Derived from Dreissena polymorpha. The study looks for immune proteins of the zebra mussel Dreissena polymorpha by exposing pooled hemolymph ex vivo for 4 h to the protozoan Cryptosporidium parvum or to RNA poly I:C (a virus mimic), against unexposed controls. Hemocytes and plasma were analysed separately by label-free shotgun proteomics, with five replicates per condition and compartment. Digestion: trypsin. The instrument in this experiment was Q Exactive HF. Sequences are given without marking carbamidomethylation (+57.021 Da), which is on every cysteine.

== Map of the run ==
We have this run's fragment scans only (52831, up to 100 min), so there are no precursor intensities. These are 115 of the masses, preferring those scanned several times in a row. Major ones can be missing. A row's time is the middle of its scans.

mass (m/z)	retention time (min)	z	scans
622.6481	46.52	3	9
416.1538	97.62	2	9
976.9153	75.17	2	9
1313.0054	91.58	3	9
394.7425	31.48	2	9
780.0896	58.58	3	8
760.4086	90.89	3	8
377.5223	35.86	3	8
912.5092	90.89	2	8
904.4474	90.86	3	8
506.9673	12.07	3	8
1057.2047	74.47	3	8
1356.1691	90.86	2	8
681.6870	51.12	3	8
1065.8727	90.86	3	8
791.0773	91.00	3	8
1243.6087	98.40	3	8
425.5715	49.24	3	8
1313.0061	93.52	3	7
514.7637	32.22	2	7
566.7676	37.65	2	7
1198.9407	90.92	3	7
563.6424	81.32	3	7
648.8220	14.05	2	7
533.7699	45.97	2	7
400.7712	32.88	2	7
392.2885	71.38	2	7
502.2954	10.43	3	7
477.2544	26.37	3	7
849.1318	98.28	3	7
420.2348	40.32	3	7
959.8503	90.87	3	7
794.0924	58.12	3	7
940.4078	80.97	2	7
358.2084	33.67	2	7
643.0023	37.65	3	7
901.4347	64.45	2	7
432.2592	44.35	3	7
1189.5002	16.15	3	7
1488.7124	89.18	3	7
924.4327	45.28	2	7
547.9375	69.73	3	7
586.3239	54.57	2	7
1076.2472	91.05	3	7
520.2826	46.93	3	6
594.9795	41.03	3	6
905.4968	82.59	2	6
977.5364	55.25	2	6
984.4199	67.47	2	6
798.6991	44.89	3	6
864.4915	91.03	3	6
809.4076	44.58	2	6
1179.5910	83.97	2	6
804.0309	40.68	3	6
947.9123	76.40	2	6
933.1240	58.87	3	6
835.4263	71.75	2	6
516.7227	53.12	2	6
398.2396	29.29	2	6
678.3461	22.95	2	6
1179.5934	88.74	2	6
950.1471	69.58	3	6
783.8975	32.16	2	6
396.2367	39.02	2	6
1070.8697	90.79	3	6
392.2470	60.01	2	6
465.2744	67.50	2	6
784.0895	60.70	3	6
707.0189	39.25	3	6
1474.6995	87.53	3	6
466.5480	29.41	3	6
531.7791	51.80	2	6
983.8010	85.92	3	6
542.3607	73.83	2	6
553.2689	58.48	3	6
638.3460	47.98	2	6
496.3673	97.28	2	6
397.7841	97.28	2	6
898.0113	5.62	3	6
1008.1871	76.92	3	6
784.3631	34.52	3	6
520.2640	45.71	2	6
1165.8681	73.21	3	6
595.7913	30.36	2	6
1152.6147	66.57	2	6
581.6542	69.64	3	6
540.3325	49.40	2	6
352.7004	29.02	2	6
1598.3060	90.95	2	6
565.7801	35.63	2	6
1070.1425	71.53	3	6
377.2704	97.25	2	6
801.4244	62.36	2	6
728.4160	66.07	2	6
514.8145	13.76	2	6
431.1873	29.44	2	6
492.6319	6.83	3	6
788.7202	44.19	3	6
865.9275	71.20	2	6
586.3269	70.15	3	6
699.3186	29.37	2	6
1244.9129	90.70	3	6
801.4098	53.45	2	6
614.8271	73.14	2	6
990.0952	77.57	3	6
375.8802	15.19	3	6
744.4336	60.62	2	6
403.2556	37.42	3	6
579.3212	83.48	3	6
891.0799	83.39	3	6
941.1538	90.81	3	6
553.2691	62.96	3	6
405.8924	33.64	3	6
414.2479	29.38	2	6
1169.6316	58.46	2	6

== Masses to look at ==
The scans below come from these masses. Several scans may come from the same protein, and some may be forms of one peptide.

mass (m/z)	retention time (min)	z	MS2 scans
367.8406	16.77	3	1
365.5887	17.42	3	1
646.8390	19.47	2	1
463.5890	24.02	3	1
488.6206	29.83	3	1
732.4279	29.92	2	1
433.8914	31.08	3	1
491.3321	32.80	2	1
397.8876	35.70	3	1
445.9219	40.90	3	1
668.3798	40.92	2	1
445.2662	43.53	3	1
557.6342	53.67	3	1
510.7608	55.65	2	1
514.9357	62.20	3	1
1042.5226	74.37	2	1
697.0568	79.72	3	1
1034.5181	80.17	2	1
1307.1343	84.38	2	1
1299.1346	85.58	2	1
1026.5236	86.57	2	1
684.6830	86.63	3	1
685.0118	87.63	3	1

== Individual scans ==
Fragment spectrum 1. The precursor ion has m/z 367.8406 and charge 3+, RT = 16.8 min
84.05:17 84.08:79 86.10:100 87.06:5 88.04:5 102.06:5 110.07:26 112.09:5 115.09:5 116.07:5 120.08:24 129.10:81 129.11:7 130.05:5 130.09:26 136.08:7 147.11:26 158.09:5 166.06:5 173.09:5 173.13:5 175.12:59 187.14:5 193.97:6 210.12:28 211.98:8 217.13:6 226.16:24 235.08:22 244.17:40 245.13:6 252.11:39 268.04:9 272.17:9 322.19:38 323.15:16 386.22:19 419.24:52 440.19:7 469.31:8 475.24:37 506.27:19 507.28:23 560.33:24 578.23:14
Peak identities: 175.12 = y1 +R | 322.19 = y2 +F | 419.24 = y3 +P | 210.12 = y3 2+ | 506.27 = y4 +S | 252.11 = b2 +NH | 323.15 = b3 +A | 158.09 = y1-NH3 | 245.13 = y4-NH3 2+ | 235.08 = b2-NH3 | 578.23 = b6-H2O | 87.06 = a1 | 84.05 = imm(E-H2O) | 102.06 = imm(E) | 110.07 = imm(H) | 112.09 = imm(R-NH3) | 120.08 = imm(F)
Peptide: NHAEGSSPFR
Confidence in the match: very high

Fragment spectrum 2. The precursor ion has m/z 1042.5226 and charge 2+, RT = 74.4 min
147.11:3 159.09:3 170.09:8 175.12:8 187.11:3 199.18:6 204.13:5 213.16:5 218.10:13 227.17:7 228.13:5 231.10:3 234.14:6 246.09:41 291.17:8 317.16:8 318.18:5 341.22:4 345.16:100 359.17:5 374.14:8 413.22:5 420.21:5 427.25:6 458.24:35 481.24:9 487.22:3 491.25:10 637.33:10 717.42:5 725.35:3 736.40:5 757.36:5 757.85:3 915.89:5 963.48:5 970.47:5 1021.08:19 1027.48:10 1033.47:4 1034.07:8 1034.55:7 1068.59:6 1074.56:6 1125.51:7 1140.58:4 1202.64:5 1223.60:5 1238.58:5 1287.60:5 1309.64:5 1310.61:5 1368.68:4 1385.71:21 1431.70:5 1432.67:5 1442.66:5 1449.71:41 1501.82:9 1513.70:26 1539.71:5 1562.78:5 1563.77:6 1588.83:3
Peak identities: 147.11 = y1 +K | 204.13 = y2 +G | 318.18 = y3 +N | 481.24 = y4 +Y | 637.33 = y6 +GV | 736.40 = y7 +V | 970.47 = y9 +SM(ox) | 1027.48 = y10 +G | 1140.58 = y11 +I | 1287.60 = y12 +M(ox) | 1513.70 = y14 +PE | 757.36 = y14 2+ | 246.09 = b2 +NM | 345.16 = b3 +V | 458.24 = b4 +I | 187.11 = y2-NH3 | 963.48 = y10-CH4SO | 1449.71 = y14-CH4SO | 725.35 = y14-CH4SO 2+ | 1562.78 = y15-CH4SO | 218.10 = a2 | 317.16 = a3 | 199.18 = internal-II-CO | 213.16 = internal-VI | 227.17 = internal-II | 374.14 = internal-PEM(ox) | 487.22 = internal-IPEM(ox) | 1563.77 = y15-CH4SO isotope
Peptide: NMVIIPEM(ox)IGSM(ox)VGVYNGK
Confidence in the match: high

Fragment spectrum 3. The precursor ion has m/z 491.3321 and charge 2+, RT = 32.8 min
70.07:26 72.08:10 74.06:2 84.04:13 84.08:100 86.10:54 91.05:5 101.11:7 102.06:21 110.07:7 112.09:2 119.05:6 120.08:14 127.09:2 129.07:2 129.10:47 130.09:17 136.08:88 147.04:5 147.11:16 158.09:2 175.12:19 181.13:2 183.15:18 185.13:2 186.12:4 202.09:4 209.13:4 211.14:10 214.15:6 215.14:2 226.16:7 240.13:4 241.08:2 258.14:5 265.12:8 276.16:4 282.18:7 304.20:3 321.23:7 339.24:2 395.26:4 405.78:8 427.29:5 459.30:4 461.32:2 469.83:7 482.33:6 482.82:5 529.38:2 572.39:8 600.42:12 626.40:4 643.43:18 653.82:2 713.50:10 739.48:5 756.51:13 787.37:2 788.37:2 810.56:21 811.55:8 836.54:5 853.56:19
Peak identities: 175.12 = y1 +R | 459.30 = y3 +IK(carb) | 572.39 = y4 +L | 643.43 = y5 +A | 756.51 = y6 +L | 853.56 = y7 +P | 427.29 = y7 2+ | 226.16 = b2 +KP | 339.24 = b3 +L | 158.09 = y1-NH3 | 626.40 = y5-NH3 | 739.48 = y6-NH3 | 836.54 = y7-NH3 | 209.13 = b2-NH3 | 321.23 = b3-H2O | 101.11 = a1 | 482.33 = precursor-H2O 2+ | 482.82 = precursor-NH3 2+ | 282.18 = internal-PLA | 395.26 = internal-PLAL | 70.07 = imm(P) | 84.08 = imm(K-NH3) | 86.10 = imm(L/I) | 112.09 = imm(R-NH3)
Peptide: KPLALIK(carb)R
Confidence in the match: high

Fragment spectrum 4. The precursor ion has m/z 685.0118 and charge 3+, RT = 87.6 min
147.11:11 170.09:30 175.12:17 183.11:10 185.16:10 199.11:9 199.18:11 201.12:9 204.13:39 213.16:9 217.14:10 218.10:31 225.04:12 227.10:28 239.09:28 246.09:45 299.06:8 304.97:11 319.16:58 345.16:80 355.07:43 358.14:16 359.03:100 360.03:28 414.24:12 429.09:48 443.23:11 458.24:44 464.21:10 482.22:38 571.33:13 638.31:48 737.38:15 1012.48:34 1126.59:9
Compared with scan 2, this peptide measures about 31.02 Da lighter. The peaks in common include scan 2's b2, b3, b4, y1 and y2.
Peak identities: 147.11 = y1 +K | 204.13 = y2 +G | 319.16 = y3 +N(deam) | 482.22 = y4 +Y | 638.31 = y6 +GV | 737.38 = y7 +V | 1012.48 = y10 +GSM | 246.09 = b2 +NM | 345.16 = b3 +V | 458.24 = b4 +I | 571.33 = b5 +I | 464.21 = y4-H2O | 218.10 = a2 | 185.16 = internal-VI-CO | 199.11 = internal-PE-CO | 213.16 = internal-VI | 227.10 = internal-PE | 358.14 = internal-PEM
Peptide: NMVIIPEMIGSMVGVYN(deam)GK
Confidence in the match: very high

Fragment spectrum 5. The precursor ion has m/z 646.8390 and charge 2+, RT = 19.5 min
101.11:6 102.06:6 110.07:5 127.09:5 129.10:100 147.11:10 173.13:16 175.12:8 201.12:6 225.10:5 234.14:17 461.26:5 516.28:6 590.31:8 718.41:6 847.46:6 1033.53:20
Peak identities: 147.11 = y1 +K | 234.14 = y2 +S | 461.26 = y4 +NI | 590.31 = y5 +E | 718.41 = y6 +K | 847.46 = y7 +E | 1033.53 = y8 +W | 129.10 = y1-H2O | 101.11 = a1 | 102.06 = imm(E)
Peptide: KMWEKENISK
Confidence in the match: very high

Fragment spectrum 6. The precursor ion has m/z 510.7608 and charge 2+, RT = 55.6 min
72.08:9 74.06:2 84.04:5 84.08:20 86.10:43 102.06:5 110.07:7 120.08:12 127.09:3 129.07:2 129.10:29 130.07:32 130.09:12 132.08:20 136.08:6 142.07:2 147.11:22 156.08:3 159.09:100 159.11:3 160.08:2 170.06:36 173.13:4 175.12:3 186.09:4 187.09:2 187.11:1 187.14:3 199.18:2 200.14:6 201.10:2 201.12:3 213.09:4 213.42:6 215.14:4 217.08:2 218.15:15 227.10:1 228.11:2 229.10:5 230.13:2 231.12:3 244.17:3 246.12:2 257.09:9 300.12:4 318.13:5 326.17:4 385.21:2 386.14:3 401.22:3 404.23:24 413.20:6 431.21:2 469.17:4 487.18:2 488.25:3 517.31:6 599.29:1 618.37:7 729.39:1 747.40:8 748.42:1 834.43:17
Peak identities: 147.11 = y1 +K | 218.15 = y2 +A | 404.23 = y3 +W | 517.31 = y4 +I | 618.37 = y5 +T | 747.40 = y6 +E | 834.43 = y7 +S | 129.10 = y1-H2O | 130.09 = y1-NH3 | 200.14 = y2-H2O | 201.12 = y2-NH3 | 729.39 = y6-H2O | 599.29 = b5-H2O | 246.12 = a2 | 187.14 = internal-TI-CO | 215.14 = internal-TI | 217.08 = internal-SE | 300.12 = internal-SET-H2O | 318.13 = internal-SET | 401.22 = internal-TIW | 74.06 = imm(T) | 84.04 = imm(E-H2O) | 84.08 = imm(K-NH3) | 86.10 = imm(L/I) | 102.06 = imm(E) | 159.09 = imm(W)
Peptide: WSETIWAK
Confidence in the match: very high

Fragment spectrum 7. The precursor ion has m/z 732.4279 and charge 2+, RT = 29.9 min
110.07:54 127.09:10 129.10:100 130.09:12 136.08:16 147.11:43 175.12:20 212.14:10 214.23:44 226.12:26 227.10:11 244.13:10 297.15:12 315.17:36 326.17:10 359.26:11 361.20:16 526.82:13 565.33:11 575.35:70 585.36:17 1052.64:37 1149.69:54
Peak identities: 147.11 = y1 +K | 359.26 = y3 +VI | 585.36 = y5 +PE | 1052.64 = y9 | 526.82 = y9 2+ | 1149.69 = y10 +P | 575.35 = y10 2+ | 244.13 = b2 +KD | 315.17 = b3 +A | 129.10 = y1-H2O | 130.09 = y1-NH3 | 226.12 = b2-H2O | 227.10 = b2-NH3 | 297.15 = b3-H2O | 326.17 = internal-PEV | 565.33 = internal-PPLEK
Peptide: KDAPPLEKPEVIK
Confidence in the match: very high

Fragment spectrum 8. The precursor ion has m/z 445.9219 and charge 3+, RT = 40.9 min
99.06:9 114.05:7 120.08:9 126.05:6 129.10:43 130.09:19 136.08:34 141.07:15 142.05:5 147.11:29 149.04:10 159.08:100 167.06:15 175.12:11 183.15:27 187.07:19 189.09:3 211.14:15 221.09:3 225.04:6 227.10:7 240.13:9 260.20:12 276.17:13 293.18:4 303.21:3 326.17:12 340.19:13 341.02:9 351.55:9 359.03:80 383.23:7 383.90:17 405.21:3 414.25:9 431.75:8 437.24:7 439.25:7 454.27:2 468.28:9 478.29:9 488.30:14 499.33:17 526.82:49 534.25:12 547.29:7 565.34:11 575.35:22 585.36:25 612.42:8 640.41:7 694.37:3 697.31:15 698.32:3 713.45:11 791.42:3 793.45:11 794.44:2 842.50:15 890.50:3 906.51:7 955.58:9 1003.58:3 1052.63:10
Relative to scan 7, the neutral mass is about 128.10 Da lighter. Recurring here: that scan's y1, y5, y9, y9 2+ and y10 2+. Moved by the same mass: that scan's b3 to 187.07 (b2 here).
Peak identities: 147.11 = y1 +K | 260.20 = y2 +I | 488.30 = y4 +EV | 585.36 = y5 +P | 293.18 = y5 2+ | 713.45 = y6 +K | 842.50 = y7 +E | 955.58 = y8 +L | 478.29 = y8 2+ | 1052.63 = y9 +P | 526.82 = y9 2+ | 351.55 = y9 3+ | 575.35 = y10 2+ +P | 383.90 = y10 3+ | 187.07 = b2 +DA | 129.10 = y1-H2O | 130.09 = y1-NH3 | 159.08 = a2 | 326.17 = internal-PEV | 340.19 = internal-PLE | 437.24 = internal-PPLE | 439.25 = internal-PEVI | 454.27 = internal-KPEV | 468.28 = internal-PLEK | 565.34 = internal-PPLEK | 694.37 = internal-PLEKPE
Peptide: DAPPLEKPEVIK
Confidence in the match: very high
Likely co-fragmented peptide: RISGLIYEETR, 3+, precursor 446.24. Ions: 175.12 = y1 | 276.17 = y2 | 405.21 = y3 | 414.25 = b4 | 534.25 = y4 | 640.41 = b6

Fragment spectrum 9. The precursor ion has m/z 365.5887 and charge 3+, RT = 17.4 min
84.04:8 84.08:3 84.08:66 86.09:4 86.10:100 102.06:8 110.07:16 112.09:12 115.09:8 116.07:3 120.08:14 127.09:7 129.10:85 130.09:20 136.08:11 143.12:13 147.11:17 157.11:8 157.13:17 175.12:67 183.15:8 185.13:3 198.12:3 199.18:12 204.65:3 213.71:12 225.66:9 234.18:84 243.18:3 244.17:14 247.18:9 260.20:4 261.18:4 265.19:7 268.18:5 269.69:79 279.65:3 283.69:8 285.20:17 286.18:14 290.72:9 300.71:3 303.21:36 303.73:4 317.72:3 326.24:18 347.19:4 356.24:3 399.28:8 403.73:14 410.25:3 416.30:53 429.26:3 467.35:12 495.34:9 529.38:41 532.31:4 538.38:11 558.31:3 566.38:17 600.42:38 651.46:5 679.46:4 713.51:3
Peak identities: 175.12 = y1 +R | 303.21 = y2 +K | 416.30 = y3 +I | 529.38 = y4 +L | 265.19 = y4 2+ | 600.42 = y5 +A | 300.71 = y5 2+ | 713.51 = y6 +L | 285.20 = b2 +RK | 495.34 = b4 +PL | 566.38 = b5 +A | 283.69 = b5 2+ | 679.46 = b6 +L | 157.11 = y1-H2O | 286.18 = y2-NH3 | 268.18 = b2-NH3 | 467.35 = a4 | 538.38 = a5 | 651.46 = a6 | 84.08 = imm(K-NH3) | 86.10 = imm(L/I) | 112.09 = imm(R-NH3)
Peptide: RKPLALIKR
Confidence in the match: very high

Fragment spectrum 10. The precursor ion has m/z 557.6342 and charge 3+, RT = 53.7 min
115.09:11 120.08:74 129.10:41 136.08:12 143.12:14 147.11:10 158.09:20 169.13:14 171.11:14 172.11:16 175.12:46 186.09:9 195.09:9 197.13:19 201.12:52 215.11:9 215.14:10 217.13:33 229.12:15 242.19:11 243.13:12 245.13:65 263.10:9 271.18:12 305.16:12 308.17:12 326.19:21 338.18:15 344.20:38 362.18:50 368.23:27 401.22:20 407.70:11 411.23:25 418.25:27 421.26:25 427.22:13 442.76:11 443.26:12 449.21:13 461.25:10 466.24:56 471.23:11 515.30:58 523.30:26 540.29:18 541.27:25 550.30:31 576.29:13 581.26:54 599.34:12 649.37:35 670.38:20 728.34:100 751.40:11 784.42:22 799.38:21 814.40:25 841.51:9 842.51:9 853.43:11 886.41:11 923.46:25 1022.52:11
Peak identities: 147.11 = y1 +K | 523.30 = y4 +YGR | 751.40 = y6 +DI | 923.46 = y8 +GD | 1022.52 = y9 +V | 195.09 = b2 +HG | 308.17 = b3 +I | 421.26 = b4 +I | 550.30 = b5 +E | 649.37 = b6 +V | 129.10 = y1-H2O | 172.11 = y3-NH3 2+ | 136.08 = imm(Y)
Peptide: HGIIEVVGDDIYGRK
Confidence in the match: high
Likely co-fragmented peptide: KLEIDANSAFDQYR, 3+, precursor 557.28. Ions: 175.12 = y1 | 242.19 = b2 | 338.18 = y2 | 466.24 = y3 | 599.34 = b5 | 670.38 = b6 | 728.34 = y5 | 784.42 = b7 | 799.38 = y6 | 886.41 = y7

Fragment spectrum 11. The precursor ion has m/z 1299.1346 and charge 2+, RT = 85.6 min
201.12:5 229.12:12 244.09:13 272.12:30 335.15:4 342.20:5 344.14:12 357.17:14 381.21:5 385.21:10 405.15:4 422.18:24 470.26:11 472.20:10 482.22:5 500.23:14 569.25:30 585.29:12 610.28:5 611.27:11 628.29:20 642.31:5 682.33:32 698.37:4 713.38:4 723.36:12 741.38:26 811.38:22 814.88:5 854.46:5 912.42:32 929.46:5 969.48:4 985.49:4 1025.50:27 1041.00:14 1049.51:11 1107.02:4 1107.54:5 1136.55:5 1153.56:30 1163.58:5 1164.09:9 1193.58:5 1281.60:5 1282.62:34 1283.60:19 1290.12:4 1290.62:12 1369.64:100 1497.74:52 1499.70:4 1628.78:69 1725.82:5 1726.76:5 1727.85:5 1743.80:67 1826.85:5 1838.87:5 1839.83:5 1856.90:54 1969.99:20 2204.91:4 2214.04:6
Peak identities: 335.15 = y2 +CR | 422.18 = y3 +S | 569.25 = y4 +F | 682.33 = y5 +L | 811.38 = y6 +E | 912.42 = y7 +T | 1025.50 = y8 +L | 1153.56 = y9 +Q | 1282.62 = y10 +E | 1369.64 = y11 +S | 1497.74 = y12 +K | 1628.78 = y13 +M | 814.88 = y13 2+ | 1743.80 = y14 +D | 1856.90 = y15 +L | 1969.99 = y16 +L | 985.49 = y16 2+ | 1049.51 = y17 2+ +Q | 1107.02 = y18 2+ +D | 1163.58 = y19 2+ +L | 272.12 = b3 +GVD | 385.21 = b4 +L | 500.23 = b5 +D | 628.29 = b6 +Q | 741.38 = b7 +L | 854.46 = b8 +L | 969.48 = b9 +D | 405.15 = y3-NH3 | 1136.55 = y9-NH3 | 1725.82 = y14-H2O | 1726.76 = y14-NH3 | 1838.87 = y15-H2O | 1839.83 = y15-NH3 | 1041.00 = y17-NH3 2+ | 482.22 = b5-H2O | 610.28 = b6-H2O | 611.27 = b6-NH3 | 723.36 = b7-H2O | 713.38 = a7 | 1290.12 = precursor-H2O 2+ | 1290.62 = precursor-NH3 2+ | 201.12 = internal-DL-CO | 229.12 = internal-DL | 244.09 = internal-DQ | 342.20 = internal-LLD | 344.14 = internal-DLD | 357.17 = internal-LDQ | 470.26 = internal-LDQL | 472.20 = internal-DLDQ | 1164.09 = y19 2+ isotope
Peptide: GVDLDQLLDMKSEQLTELFSCR
Confidence in the match: very high

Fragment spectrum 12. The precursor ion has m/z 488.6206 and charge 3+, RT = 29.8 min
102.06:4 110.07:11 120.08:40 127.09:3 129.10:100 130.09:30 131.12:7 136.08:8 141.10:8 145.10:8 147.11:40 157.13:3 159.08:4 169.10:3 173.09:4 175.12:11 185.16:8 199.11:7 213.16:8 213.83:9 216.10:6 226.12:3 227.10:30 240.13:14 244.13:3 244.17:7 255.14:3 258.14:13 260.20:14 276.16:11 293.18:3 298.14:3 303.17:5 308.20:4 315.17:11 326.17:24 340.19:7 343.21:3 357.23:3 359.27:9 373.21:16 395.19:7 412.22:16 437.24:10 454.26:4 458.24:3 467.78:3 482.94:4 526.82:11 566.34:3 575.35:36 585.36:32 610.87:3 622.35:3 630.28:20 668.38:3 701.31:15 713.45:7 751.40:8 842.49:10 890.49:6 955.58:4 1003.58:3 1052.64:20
The same neutral mass as scan 7, in a different charge state and at about the same time. Shared peaks include scan 7's b2, b3, y1, y3, y5, y9, y9 2+ and y10 2+.
Peak identities: 147.11 = y1 +K | 260.20 = y2 +I | 359.27 = y3 +V | 585.36 = y5 +PE | 293.18 = y5 2+ | 713.45 = y6 +K | 842.49 = y7 +E | 955.58 = y8 +L | 1052.64 = y9 +P | 526.82 = y9 2+ | 575.35 = y10 2+ +P | 610.87 = y11 2+ +A | 668.38 = y12 2+ +D | 244.13 = b2 +KD | 315.17 = b3 +A | 412.22 = b4 +P | 255.14 = b5 2+ +P | 622.35 = b6 +L | 751.40 = b7 +E | 129.10 = y1-H2O | 130.09 = y1-NH3 | 566.34 = y10-H2O 2+ | 226.12 = b2-H2O | 227.10 = b2-NH3 | 298.14 = b3-NH3 | 395.19 = b4-NH3 | 482.94 = precursor-NH3 3+ | 141.10 = internal-AP-CO | 169.10 = internal-AP | 185.16 = internal-VI-CO | 213.16 = internal-VI | 240.13 = internal-EK-H2O | 258.14 = internal-EK | 308.20 = internal-PPL | 326.17 = internal-PEV | 340.19 = internal-PLE | 437.24 = internal-PPLE | 454.26 = internal-KPEV | 102.06 = imm(E)
Peptide: KDAPPLEKPEVIK
Confidence in the match: very high

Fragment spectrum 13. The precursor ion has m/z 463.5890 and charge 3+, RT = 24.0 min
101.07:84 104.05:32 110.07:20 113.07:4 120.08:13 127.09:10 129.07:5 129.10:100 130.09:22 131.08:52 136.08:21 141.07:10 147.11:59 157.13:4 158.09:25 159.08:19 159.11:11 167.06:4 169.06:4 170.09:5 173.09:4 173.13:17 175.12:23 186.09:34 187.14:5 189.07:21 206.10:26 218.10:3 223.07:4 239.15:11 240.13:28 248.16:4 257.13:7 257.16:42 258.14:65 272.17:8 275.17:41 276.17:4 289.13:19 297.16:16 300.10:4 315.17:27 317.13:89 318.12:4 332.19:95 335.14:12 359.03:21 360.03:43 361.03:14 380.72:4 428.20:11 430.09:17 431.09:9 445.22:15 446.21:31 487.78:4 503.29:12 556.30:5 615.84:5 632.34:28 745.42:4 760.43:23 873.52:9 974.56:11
Peak identities: 175.12 = y1 +R | 276.17 = y2 +T | 503.29 = y4 +VQ | 632.34 = y5 +E | 760.43 = y6 +K | 380.72 = y6 2+ | 873.52 = y7 +L | 974.56 = y8 +T | 487.78 = y8 2+ | 615.84 = y11 2+ +NAA | 159.08 = b2 +SA | 158.09 = y1-NH3 | 141.07 = b2-H2O | 131.08 = a2 | 101.07 = imm(Q)
Peptide: SANAATLKEVQTR
Confidence in the match: very high

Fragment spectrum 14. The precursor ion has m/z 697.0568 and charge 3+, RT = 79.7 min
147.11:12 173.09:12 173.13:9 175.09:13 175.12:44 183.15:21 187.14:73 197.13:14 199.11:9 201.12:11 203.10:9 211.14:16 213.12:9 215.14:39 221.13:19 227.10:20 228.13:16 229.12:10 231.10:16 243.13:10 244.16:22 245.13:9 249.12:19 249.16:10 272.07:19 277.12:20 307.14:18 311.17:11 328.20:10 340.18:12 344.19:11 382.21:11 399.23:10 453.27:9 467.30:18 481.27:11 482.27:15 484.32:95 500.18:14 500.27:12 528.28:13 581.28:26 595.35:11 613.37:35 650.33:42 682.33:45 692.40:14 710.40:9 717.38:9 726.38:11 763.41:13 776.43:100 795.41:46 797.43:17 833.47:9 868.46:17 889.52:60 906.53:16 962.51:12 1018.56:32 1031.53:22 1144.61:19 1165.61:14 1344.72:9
Peak identities: 175.12 = y1 +R | 484.32 = y4 +PIV | 613.37 = y5 +E | 776.43 = y6 +Y | 889.52 = y7 +L | 1018.56 = y8 +E | 243.13 = b2 +EL | 500.27 = b4 +KE | 467.30 = y4-NH3 | 595.35 = y5-H2O | 482.27 = b4-H2O | 692.40 = b6-H2O | 906.53 = b8-H2O | 215.14 = a2 | 340.18 = internal-EPI | 453.27 = internal-EPIL
Peptide: ELKEPILTFELYEPIVR
Confidence in the match: very high

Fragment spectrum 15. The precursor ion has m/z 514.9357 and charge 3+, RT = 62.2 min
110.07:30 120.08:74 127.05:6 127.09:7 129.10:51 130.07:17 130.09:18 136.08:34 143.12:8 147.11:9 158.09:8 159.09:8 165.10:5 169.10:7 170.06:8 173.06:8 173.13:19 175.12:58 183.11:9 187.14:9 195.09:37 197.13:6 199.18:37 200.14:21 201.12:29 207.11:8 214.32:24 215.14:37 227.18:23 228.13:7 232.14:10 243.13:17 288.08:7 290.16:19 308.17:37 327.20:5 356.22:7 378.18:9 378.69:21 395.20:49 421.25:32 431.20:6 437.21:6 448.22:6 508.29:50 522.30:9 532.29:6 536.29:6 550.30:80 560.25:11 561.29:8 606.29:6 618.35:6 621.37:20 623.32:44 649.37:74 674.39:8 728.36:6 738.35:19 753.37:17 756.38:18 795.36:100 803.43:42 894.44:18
Compared with scan 10, the neutral mass is about 128.10 Da lighter. Recurring here: that scan's b2, b3, b4, b5 and b6. Shifted by that mass: that scan's y4 to 395.20 (y3 here), y6 to 623.32 (y5 here), y8 to 795.36 (y7 here), y9 to 894.44 (y8 here).
Peak identities: 175.12 = y1 +R | 232.14 = y2 +G | 395.20 = y3 +Y | 508.29 = y4 +I | 623.32 = y5 +D | 738.35 = y6 +D | 795.36 = y7 +G | 894.44 = y8 +V | 195.09 = b2 +HG | 308.17 = b3 +I | 421.25 = b4 +I | 550.30 = b5 +E | 649.37 = b6 +V | 158.09 = y1-NH3 | 378.18 = y3-NH3 | 606.29 = y5-NH3 | 290.16 = b3-H2O | 532.29 = b5-H2O | 621.37 = a6 | 173.06 = internal-GD | 215.14 = internal-IE-CO | 243.13 = internal-IE | 288.08 = internal-GDD | 110.07 = imm(H) | 136.08 = imm(Y)
Peptide: HGIIEVVGDDIYGR
Confidence in the match: very high
Likely co-fragmented peptide: LLEILSGER, 2+, precursor 515.30. Ions: 227.18 = b2 | 356.22 = b3 | 448.22 = y4 | 674.39 = y6 | 803.43 = y7

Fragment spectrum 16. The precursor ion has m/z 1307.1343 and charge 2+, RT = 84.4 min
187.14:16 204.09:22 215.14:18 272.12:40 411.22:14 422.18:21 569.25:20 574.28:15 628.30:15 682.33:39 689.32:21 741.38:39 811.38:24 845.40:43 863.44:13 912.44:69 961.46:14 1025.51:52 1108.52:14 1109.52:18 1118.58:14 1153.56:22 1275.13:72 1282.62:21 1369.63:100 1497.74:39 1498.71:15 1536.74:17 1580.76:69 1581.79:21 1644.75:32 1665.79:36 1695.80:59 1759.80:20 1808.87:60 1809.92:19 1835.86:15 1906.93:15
Relative to scan 11, the neutral mass is about 16.00 Da heavier. Shared peaks include scan 11's y5, y6, y7, y8, y9, y10, y11 and y12. Shifted by that mass: scan 11's y13 to 1644.75, y14 to 1759.80.
Peak identities: 422.18 = y3 +SCR | 569.25 = y4 +F | 682.33 = y5 +L | 811.38 = y6 +E | 912.44 = y7 +T | 1025.51 = y8 +L | 1153.56 = y9 +Q | 1282.62 = y10 +E | 1369.63 = y11 +S | 1497.74 = y12 +K | 1644.75 = y13 +M(ox) | 1759.80 = y14 +D | 272.12 = b3 +GVD | 628.30 = b6 +LDQ | 741.38 = b7 +L | 1695.80 = y14-CH4SO | 1275.13 = precursor-CH4SO 2+ | 187.14 = internal-LT-CO | 215.14 = internal-LT
Peptide: GVDLDQLLDM(ox)KSEQLTELFSCR
Confidence in the match: very high

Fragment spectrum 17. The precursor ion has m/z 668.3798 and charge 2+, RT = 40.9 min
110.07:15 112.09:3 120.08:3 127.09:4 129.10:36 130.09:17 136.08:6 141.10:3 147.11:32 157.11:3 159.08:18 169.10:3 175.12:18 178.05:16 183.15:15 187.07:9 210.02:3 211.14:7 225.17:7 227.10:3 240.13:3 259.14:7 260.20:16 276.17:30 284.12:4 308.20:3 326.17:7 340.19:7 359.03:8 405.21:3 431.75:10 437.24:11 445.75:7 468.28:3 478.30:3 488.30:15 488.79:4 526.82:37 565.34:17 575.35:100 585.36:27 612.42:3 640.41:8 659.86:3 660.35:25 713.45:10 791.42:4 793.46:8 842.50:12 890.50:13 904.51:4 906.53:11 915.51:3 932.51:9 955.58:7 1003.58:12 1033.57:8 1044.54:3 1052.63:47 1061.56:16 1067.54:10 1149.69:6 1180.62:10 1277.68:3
The same neutral mass as scan 8, in a different charge state and at about the same time. Shared peaks include that scan's y5, y6, y7, y8, y8 2+, y9, y9 2+ and y10 2+.
Peak identities: 147.11 = y1 +K | 260.20 = y2 +I | 585.36 = y5 +PEV | 713.45 = y6 +K | 842.50 = y7 +E | 955.58 = y8 +L | 478.30 = y8 2+ | 1052.63 = y9 +P | 526.82 = y9 2+ | 1149.69 = y10 +P | 575.35 = y10 2+ | 187.07 = b2 +DA | 284.12 = b3 +P | 129.10 = y1-H2O | 130.09 = y1-NH3 | 159.08 = a2 | 659.86 = precursor-NH3 2+ | 141.10 = internal-AP-CO | 169.10 = internal-AP | 183.15 = internal-PL-CO | 211.14 = internal-PL | 227.10 = internal-PE | 308.20 = internal-PPL | 326.17 = internal-PEV | 340.19 = internal-PLE | 437.24 = internal-PPLE | 468.28 = internal-PLEK | 565.34 = internal-PPLEK
Peptide: DAPPLEKPEVIK
Confidence in the match: very high
Likely co-fragmented peptide: RISGLIYEETR, 2+, precursor 668.86. Ions: 175.12 = y1 | 276.17 = y2 | 405.21 = y3 | 640.41 = b6 | 932.51 = b8 | 1061.56 = b9 | 1067.54 = y9 | 1180.62 = y10

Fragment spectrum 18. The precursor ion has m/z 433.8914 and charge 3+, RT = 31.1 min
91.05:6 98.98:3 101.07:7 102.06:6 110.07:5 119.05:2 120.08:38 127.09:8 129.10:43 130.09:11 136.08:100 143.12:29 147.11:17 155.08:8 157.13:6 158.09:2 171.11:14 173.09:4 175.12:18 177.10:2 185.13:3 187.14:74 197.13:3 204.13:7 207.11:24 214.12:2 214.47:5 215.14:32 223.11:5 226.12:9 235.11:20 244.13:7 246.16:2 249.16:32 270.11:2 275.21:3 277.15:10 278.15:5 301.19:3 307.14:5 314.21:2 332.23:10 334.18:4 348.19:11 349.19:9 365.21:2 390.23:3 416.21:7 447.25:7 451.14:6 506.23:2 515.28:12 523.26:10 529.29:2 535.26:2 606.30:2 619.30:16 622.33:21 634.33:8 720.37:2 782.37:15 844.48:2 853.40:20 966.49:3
Peak identities: 147.11 = y1 +K | 204.13 = y2 +G | 332.23 = y3 +K | 619.30 = y6 +GDD | 782.37 = y7 +Y | 966.49 = y9 +IA | 171.11 = b2 +VA | 334.18 = b3 +Y | 447.25 = b4 +I | 853.40 = b8 | 129.10 = y1-H2O | 130.09 = y1-NH3 | 720.37 = b7-H2O | 143.12 = a2 | 348.19 = internal-AYI | 451.14 = internal-YGDD | 136.08 = imm(Y)
Peptide: VAYIAYGDDKGK
Confidence in the match: very high

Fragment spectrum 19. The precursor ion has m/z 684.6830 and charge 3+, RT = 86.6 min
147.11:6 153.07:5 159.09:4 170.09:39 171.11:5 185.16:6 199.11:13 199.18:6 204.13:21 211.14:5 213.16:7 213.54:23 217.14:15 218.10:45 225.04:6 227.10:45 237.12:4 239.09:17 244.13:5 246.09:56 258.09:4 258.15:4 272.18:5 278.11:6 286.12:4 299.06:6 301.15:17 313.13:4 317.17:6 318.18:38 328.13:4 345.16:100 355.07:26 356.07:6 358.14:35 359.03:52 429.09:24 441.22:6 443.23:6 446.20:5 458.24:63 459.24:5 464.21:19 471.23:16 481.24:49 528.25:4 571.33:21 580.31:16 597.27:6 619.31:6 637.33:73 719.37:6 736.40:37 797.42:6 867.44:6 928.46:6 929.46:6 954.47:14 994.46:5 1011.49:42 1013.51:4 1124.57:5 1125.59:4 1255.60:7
Against scan 4, the neutral mass is about 0.99 Da lighter. Shared peaks include that scan's b2, b3, b4, b5, y1 and y2. Moved by the same mass: scan 4's y3 to 318.18, y4 to 481.24, y6 to 637.33, y7 to 736.40, y10 to 1011.49.
Peak identities: 147.11 = y1 +K | 204.13 = y2 +G | 318.18 = y3 +N | 481.24 = y4 +Y | 580.31 = y5 +V | 637.33 = y6 +G | 736.40 = y7 +V | 867.44 = y8 +M | 954.47 = y9 +S | 1011.49 = y10 +G | 1124.57 = y11 +I | 246.09 = b2 +NM | 345.16 = b3 +V | 458.24 = b4 +I | 571.33 = b5 +I | 797.42 = b7 +PE | 928.46 = b8 +M | 301.15 = y3-NH3 | 464.21 = y4-NH3 | 719.37 = y7-NH3 | 994.46 = y10-NH3 | 619.31 = y12-H2O 2+ | 328.13 = b3-NH3 | 441.22 = b4-NH3 | 218.10 = a2 | 317.17 = a3 | 171.11 = internal-IG | 185.16 = internal-VI-CO | 199.11 = internal-PE-CO | 211.14 = internal-IP | 213.16 = internal-VI | 227.10 = internal-PE | 258.15 = internal-IGS | 278.11 = internal-YN | 358.14 = internal-PEM | 471.23 = internal-IPEM | 528.25 = internal-PEMIG
Peptide: NMVIIPEMIGSMVGVYNGK
Confidence in the match: very high

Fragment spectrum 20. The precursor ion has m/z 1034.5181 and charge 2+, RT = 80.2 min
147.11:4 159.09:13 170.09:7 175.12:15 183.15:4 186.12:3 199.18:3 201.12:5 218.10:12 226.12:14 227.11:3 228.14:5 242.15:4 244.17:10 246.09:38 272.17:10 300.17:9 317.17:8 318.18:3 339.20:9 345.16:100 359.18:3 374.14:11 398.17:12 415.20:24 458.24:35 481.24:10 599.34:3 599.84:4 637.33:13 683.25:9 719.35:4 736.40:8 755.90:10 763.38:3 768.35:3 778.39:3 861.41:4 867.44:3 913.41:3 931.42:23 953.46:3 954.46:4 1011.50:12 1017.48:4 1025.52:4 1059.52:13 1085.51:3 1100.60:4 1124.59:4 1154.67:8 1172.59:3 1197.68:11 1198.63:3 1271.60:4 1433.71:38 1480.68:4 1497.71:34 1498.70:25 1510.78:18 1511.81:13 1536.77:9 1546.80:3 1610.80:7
Relative to scan 2, this peptide measures about 16.01 Da lighter. Recurring here: that scan's b2, b3, b4, y1, y3, y4, y6 and y7. Shifted by that mass: scan 2's y9 to 954.46, y11 to 1124.59, y12 to 1271.60, y14 to 1497.71.
Peak identities: 147.11 = y1 +K | 318.18 = y3 +NG | 481.24 = y4 +Y | 637.33 = y6 +GV | 736.40 = y7 +V | 867.44 = y8 +M | 954.46 = y9 +S | 1011.50 = y10 +G | 1124.59 = y11 +I | 1271.60 = y12 +M(ox) | 1497.71 = y14 +PE | 1610.80 = y15 +I | 246.09 = b2 +NM | 345.16 = b3 +V | 458.24 = b4 +I | 186.12 = y2-H2O | 1433.71 = y14-CH4SO | 1480.68 = y14-NH3 | 1546.80 = y15-CH4SO | 218.10 = a2 | 317.17 = a3 | 1025.52 = precursor-H2O 2+ | 374.14 = internal-PEM(ox)
Peptide: NMVIIPEM(ox)IGSMVGVYNGK
Confidence in the match: very high

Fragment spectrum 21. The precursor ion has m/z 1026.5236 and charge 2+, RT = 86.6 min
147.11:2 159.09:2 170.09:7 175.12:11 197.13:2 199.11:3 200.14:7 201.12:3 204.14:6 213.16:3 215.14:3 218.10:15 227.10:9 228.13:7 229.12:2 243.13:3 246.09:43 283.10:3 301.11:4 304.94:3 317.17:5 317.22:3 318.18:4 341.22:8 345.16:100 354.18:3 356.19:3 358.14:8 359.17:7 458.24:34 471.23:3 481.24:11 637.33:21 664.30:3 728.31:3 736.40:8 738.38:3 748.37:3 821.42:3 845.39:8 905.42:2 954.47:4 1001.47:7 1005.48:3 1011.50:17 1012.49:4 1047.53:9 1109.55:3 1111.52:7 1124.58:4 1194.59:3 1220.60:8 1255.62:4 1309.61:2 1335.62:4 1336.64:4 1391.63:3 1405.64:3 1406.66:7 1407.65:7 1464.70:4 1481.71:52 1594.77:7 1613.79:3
The same neutral mass as scan 19, in a different charge state and at about the same time. Recurring here: scan 19's y2, y3, y4, y6, y7, y9, y10 and y11.
Peak identities: 147.11 = y1 +K | 204.14 = y2 +G | 318.18 = y3 +N | 481.24 = y4 +Y | 637.33 = y6 +GV | 736.40 = y7 +V | 954.47 = y9 +SM | 1011.50 = y10 +G | 1124.58 = y11 +I | 1255.62 = y12 +M | 1481.71 = y14 +PE | 246.09 = b2 +NM | 345.16 = b3 +V | 458.24 = b4 +I | 1464.70 = y14-NH3 | 218.10 = a2 | 317.17 = a3 | 199.11 = internal-PE-CO | 213.16 = internal-VI | 227.10 = internal-PE | 358.14 = internal-PEM | 471.23 = internal-IPEM
Peptide: NMVIIPEMIGSMVGVYNGK
Confidence in the match: very high

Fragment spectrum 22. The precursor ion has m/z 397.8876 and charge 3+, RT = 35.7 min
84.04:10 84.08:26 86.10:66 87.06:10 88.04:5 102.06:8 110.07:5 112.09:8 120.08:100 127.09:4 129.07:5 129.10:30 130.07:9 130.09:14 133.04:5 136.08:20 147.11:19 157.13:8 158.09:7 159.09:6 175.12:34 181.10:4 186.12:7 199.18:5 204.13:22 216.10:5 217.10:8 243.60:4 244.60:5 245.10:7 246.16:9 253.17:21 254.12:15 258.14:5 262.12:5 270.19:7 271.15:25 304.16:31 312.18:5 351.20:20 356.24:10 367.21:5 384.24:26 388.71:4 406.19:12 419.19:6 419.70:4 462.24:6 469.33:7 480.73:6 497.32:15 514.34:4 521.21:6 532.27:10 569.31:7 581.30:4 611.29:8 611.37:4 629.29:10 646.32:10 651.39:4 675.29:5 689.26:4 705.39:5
Peak identities: 147.11 = y1 +K | 204.13 = y2 +G | 351.20 = y3 +F | 581.30 = y5 +TE | 271.15 = b2 +NR | 384.24 = b3 +L | 497.32 = b4 +I | 129.10 = y1-H2O | 130.09 = y1-NH3 | 186.12 = y2-H2O | 462.24 = y4-H2O | 254.12 = b2-NH3 | 367.21 = b3-NH3 | 87.06 = a1 | 356.24 = a3 | 469.33 = a4 | 216.10 = internal-NT | 270.19 = internal-RL | 84.04 = imm(E-H2O) | 84.08 = imm(K-NH3) | 86.10 = imm(L/I) | 102.06 = imm(E) | 112.09 = imm(R-NH3) | 120.08 = imm(F)
Peptide: NRLINTEFGK
Confidence in the match: very high

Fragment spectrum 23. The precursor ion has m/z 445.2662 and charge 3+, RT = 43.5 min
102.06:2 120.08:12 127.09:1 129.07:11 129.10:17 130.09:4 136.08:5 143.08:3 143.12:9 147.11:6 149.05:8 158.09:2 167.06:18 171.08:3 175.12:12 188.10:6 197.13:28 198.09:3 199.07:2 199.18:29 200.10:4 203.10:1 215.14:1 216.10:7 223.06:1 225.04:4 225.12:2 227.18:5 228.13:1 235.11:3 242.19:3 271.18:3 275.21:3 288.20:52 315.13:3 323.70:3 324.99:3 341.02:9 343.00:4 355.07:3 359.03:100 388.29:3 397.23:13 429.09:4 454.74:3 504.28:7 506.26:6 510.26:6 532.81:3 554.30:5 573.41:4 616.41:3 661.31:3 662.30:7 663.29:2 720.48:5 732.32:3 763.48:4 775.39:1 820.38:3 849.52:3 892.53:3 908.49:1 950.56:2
Peak identities: 147.11 = y1 +K | 275.21 = y2 +K | 388.29 = y3 +L | 573.41 = y5 +GK | 720.48 = y6 +F | 849.52 = y7 +E | 950.56 = y8 +T | 532.81 = y9 2+ +N | 130.09 = y1-NH3 | 129.10 = a1 | 242.19 = a2 | 102.06 = imm(E) | 120.08 = imm(F)
Peptide: (carb)-LINTEFGKLKK
Confidence in the match: very low
Alternative assignments: LINTEFGK(carb)LKK, very low

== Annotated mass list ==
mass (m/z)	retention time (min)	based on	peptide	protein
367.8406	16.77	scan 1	NHAEGSSPFR	Rho GTPase-activating protein 1 (A0A9D4CYK0)
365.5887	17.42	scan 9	RKPLALIKR	40S ribosomal protein S15 (A0A9D4QKN1)
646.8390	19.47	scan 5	KMWEKENISK	Large ribosomal subunit protein eL14 (A0A9D4DZ23)
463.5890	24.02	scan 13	SANAATLKEVQTR	Rho GTPase-activating protein 1 (A0A9D4CYK0)
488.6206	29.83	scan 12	KDAPPLEKPEVIK	40S ribosomal protein S15 (A0A9D4QKN1)
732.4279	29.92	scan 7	KDAPPLEKPEVIK	40S ribosomal protein S15 (A0A9D4QKN1)
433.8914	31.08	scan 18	VAYIAYGDDKGK	Large ribosomal subunit protein eL14 (A0A9D4DZ23)
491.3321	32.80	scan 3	KPLALIK(carb)R	40S ribosomal protein S15 (A0A9D4QKN1)
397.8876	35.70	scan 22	NRLINTEFGK	Large ribosomal subunit protein eL14 (A0A9D4DZ23)
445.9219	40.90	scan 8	DAPPLEKPEVIK	40S ribosomal protein S15 (A0A9D4QKN1)
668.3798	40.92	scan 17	DAPPLEKPEVIK	40S ribosomal protein S15 (A0A9D4QKN1)
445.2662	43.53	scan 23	(carb)-LINTEFGKLKK (only a guess)	Large ribosomal subunit protein eL14 (A0A9D4DZ23), if the peptide is right
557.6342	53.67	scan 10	HGIIEVVGDDIYGRK	Rho GTPase-activating protein 1 (A0A9D4CYK0)
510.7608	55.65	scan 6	WSETIWAK	Large ribosomal subunit protein eL14 (A0A9D4DZ23)
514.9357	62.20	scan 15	HGIIEVVGDDIYGR	Rho GTPase-activating protein 1 (A0A9D4CYK0)
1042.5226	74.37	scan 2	NMVIIPEM(ox)IGSM(ox)VGVYNGK	40S ribosomal protein S15 (A0A9D4QKN1)
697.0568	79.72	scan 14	ELKEPILTFELYEPIVR	Rho GTPase-activating protein 1 (A0A9D4CYK0)
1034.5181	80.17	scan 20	NMVIIPEM(ox)IGSMVGVYNGK	40S ribosomal protein S15 (A0A9D4QKN1)
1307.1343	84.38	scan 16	GVDLDQLLDM(ox)KSEQLTELFSCR	40S ribosomal protein S15 (A0A9D4QKN1)
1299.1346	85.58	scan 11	GVDLDQLLDMKSEQLTELFSCR	40S ribosomal protein S15 (A0A9D4QKN1)
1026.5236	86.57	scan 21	NMVIIPEMIGSMVGVYNGK	40S ribosomal protein S15 (A0A9D4QKN1)
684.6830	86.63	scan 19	NMVIIPEMIGSMVGVYNGK	40S ribosomal protein S15 (A0A9D4QKN1)
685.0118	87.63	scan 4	NMVIIPEMIGSMVGVYN(deam)GK	40S ribosomal protein S15 (A0A9D4QKN1)

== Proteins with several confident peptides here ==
- Scans 1, 10, 13, 14 and 15: 5 peptides of Rho GTPase-activating protein 1 (DPMN_040948, A0A9D4CYK0). These scans cover residues 73-82, 122-136, 335-347 and 375-391 of its 487 residues.
- Scans 2, 3, 4, 7, 8, 9, 11, 12, 16, 17, 19, 20 and 21: 6 peptides of 40S ribosomal protein S15 (DPMN_107047, A0A9D4QKN1). These scans cover residues 19-40, 51-59, 65-77 and 82-100 of its 145 residues.
- Scans 5, 6, 18 and 22: 4 peptides of Large ribosomal subunit protein eL14 (DPMN_171059, A0A9D4DZ23). These scans cover residues 13-24, 76-85, 87-94 and 121-130 of its 141 residues. Scan 23 may belong here too.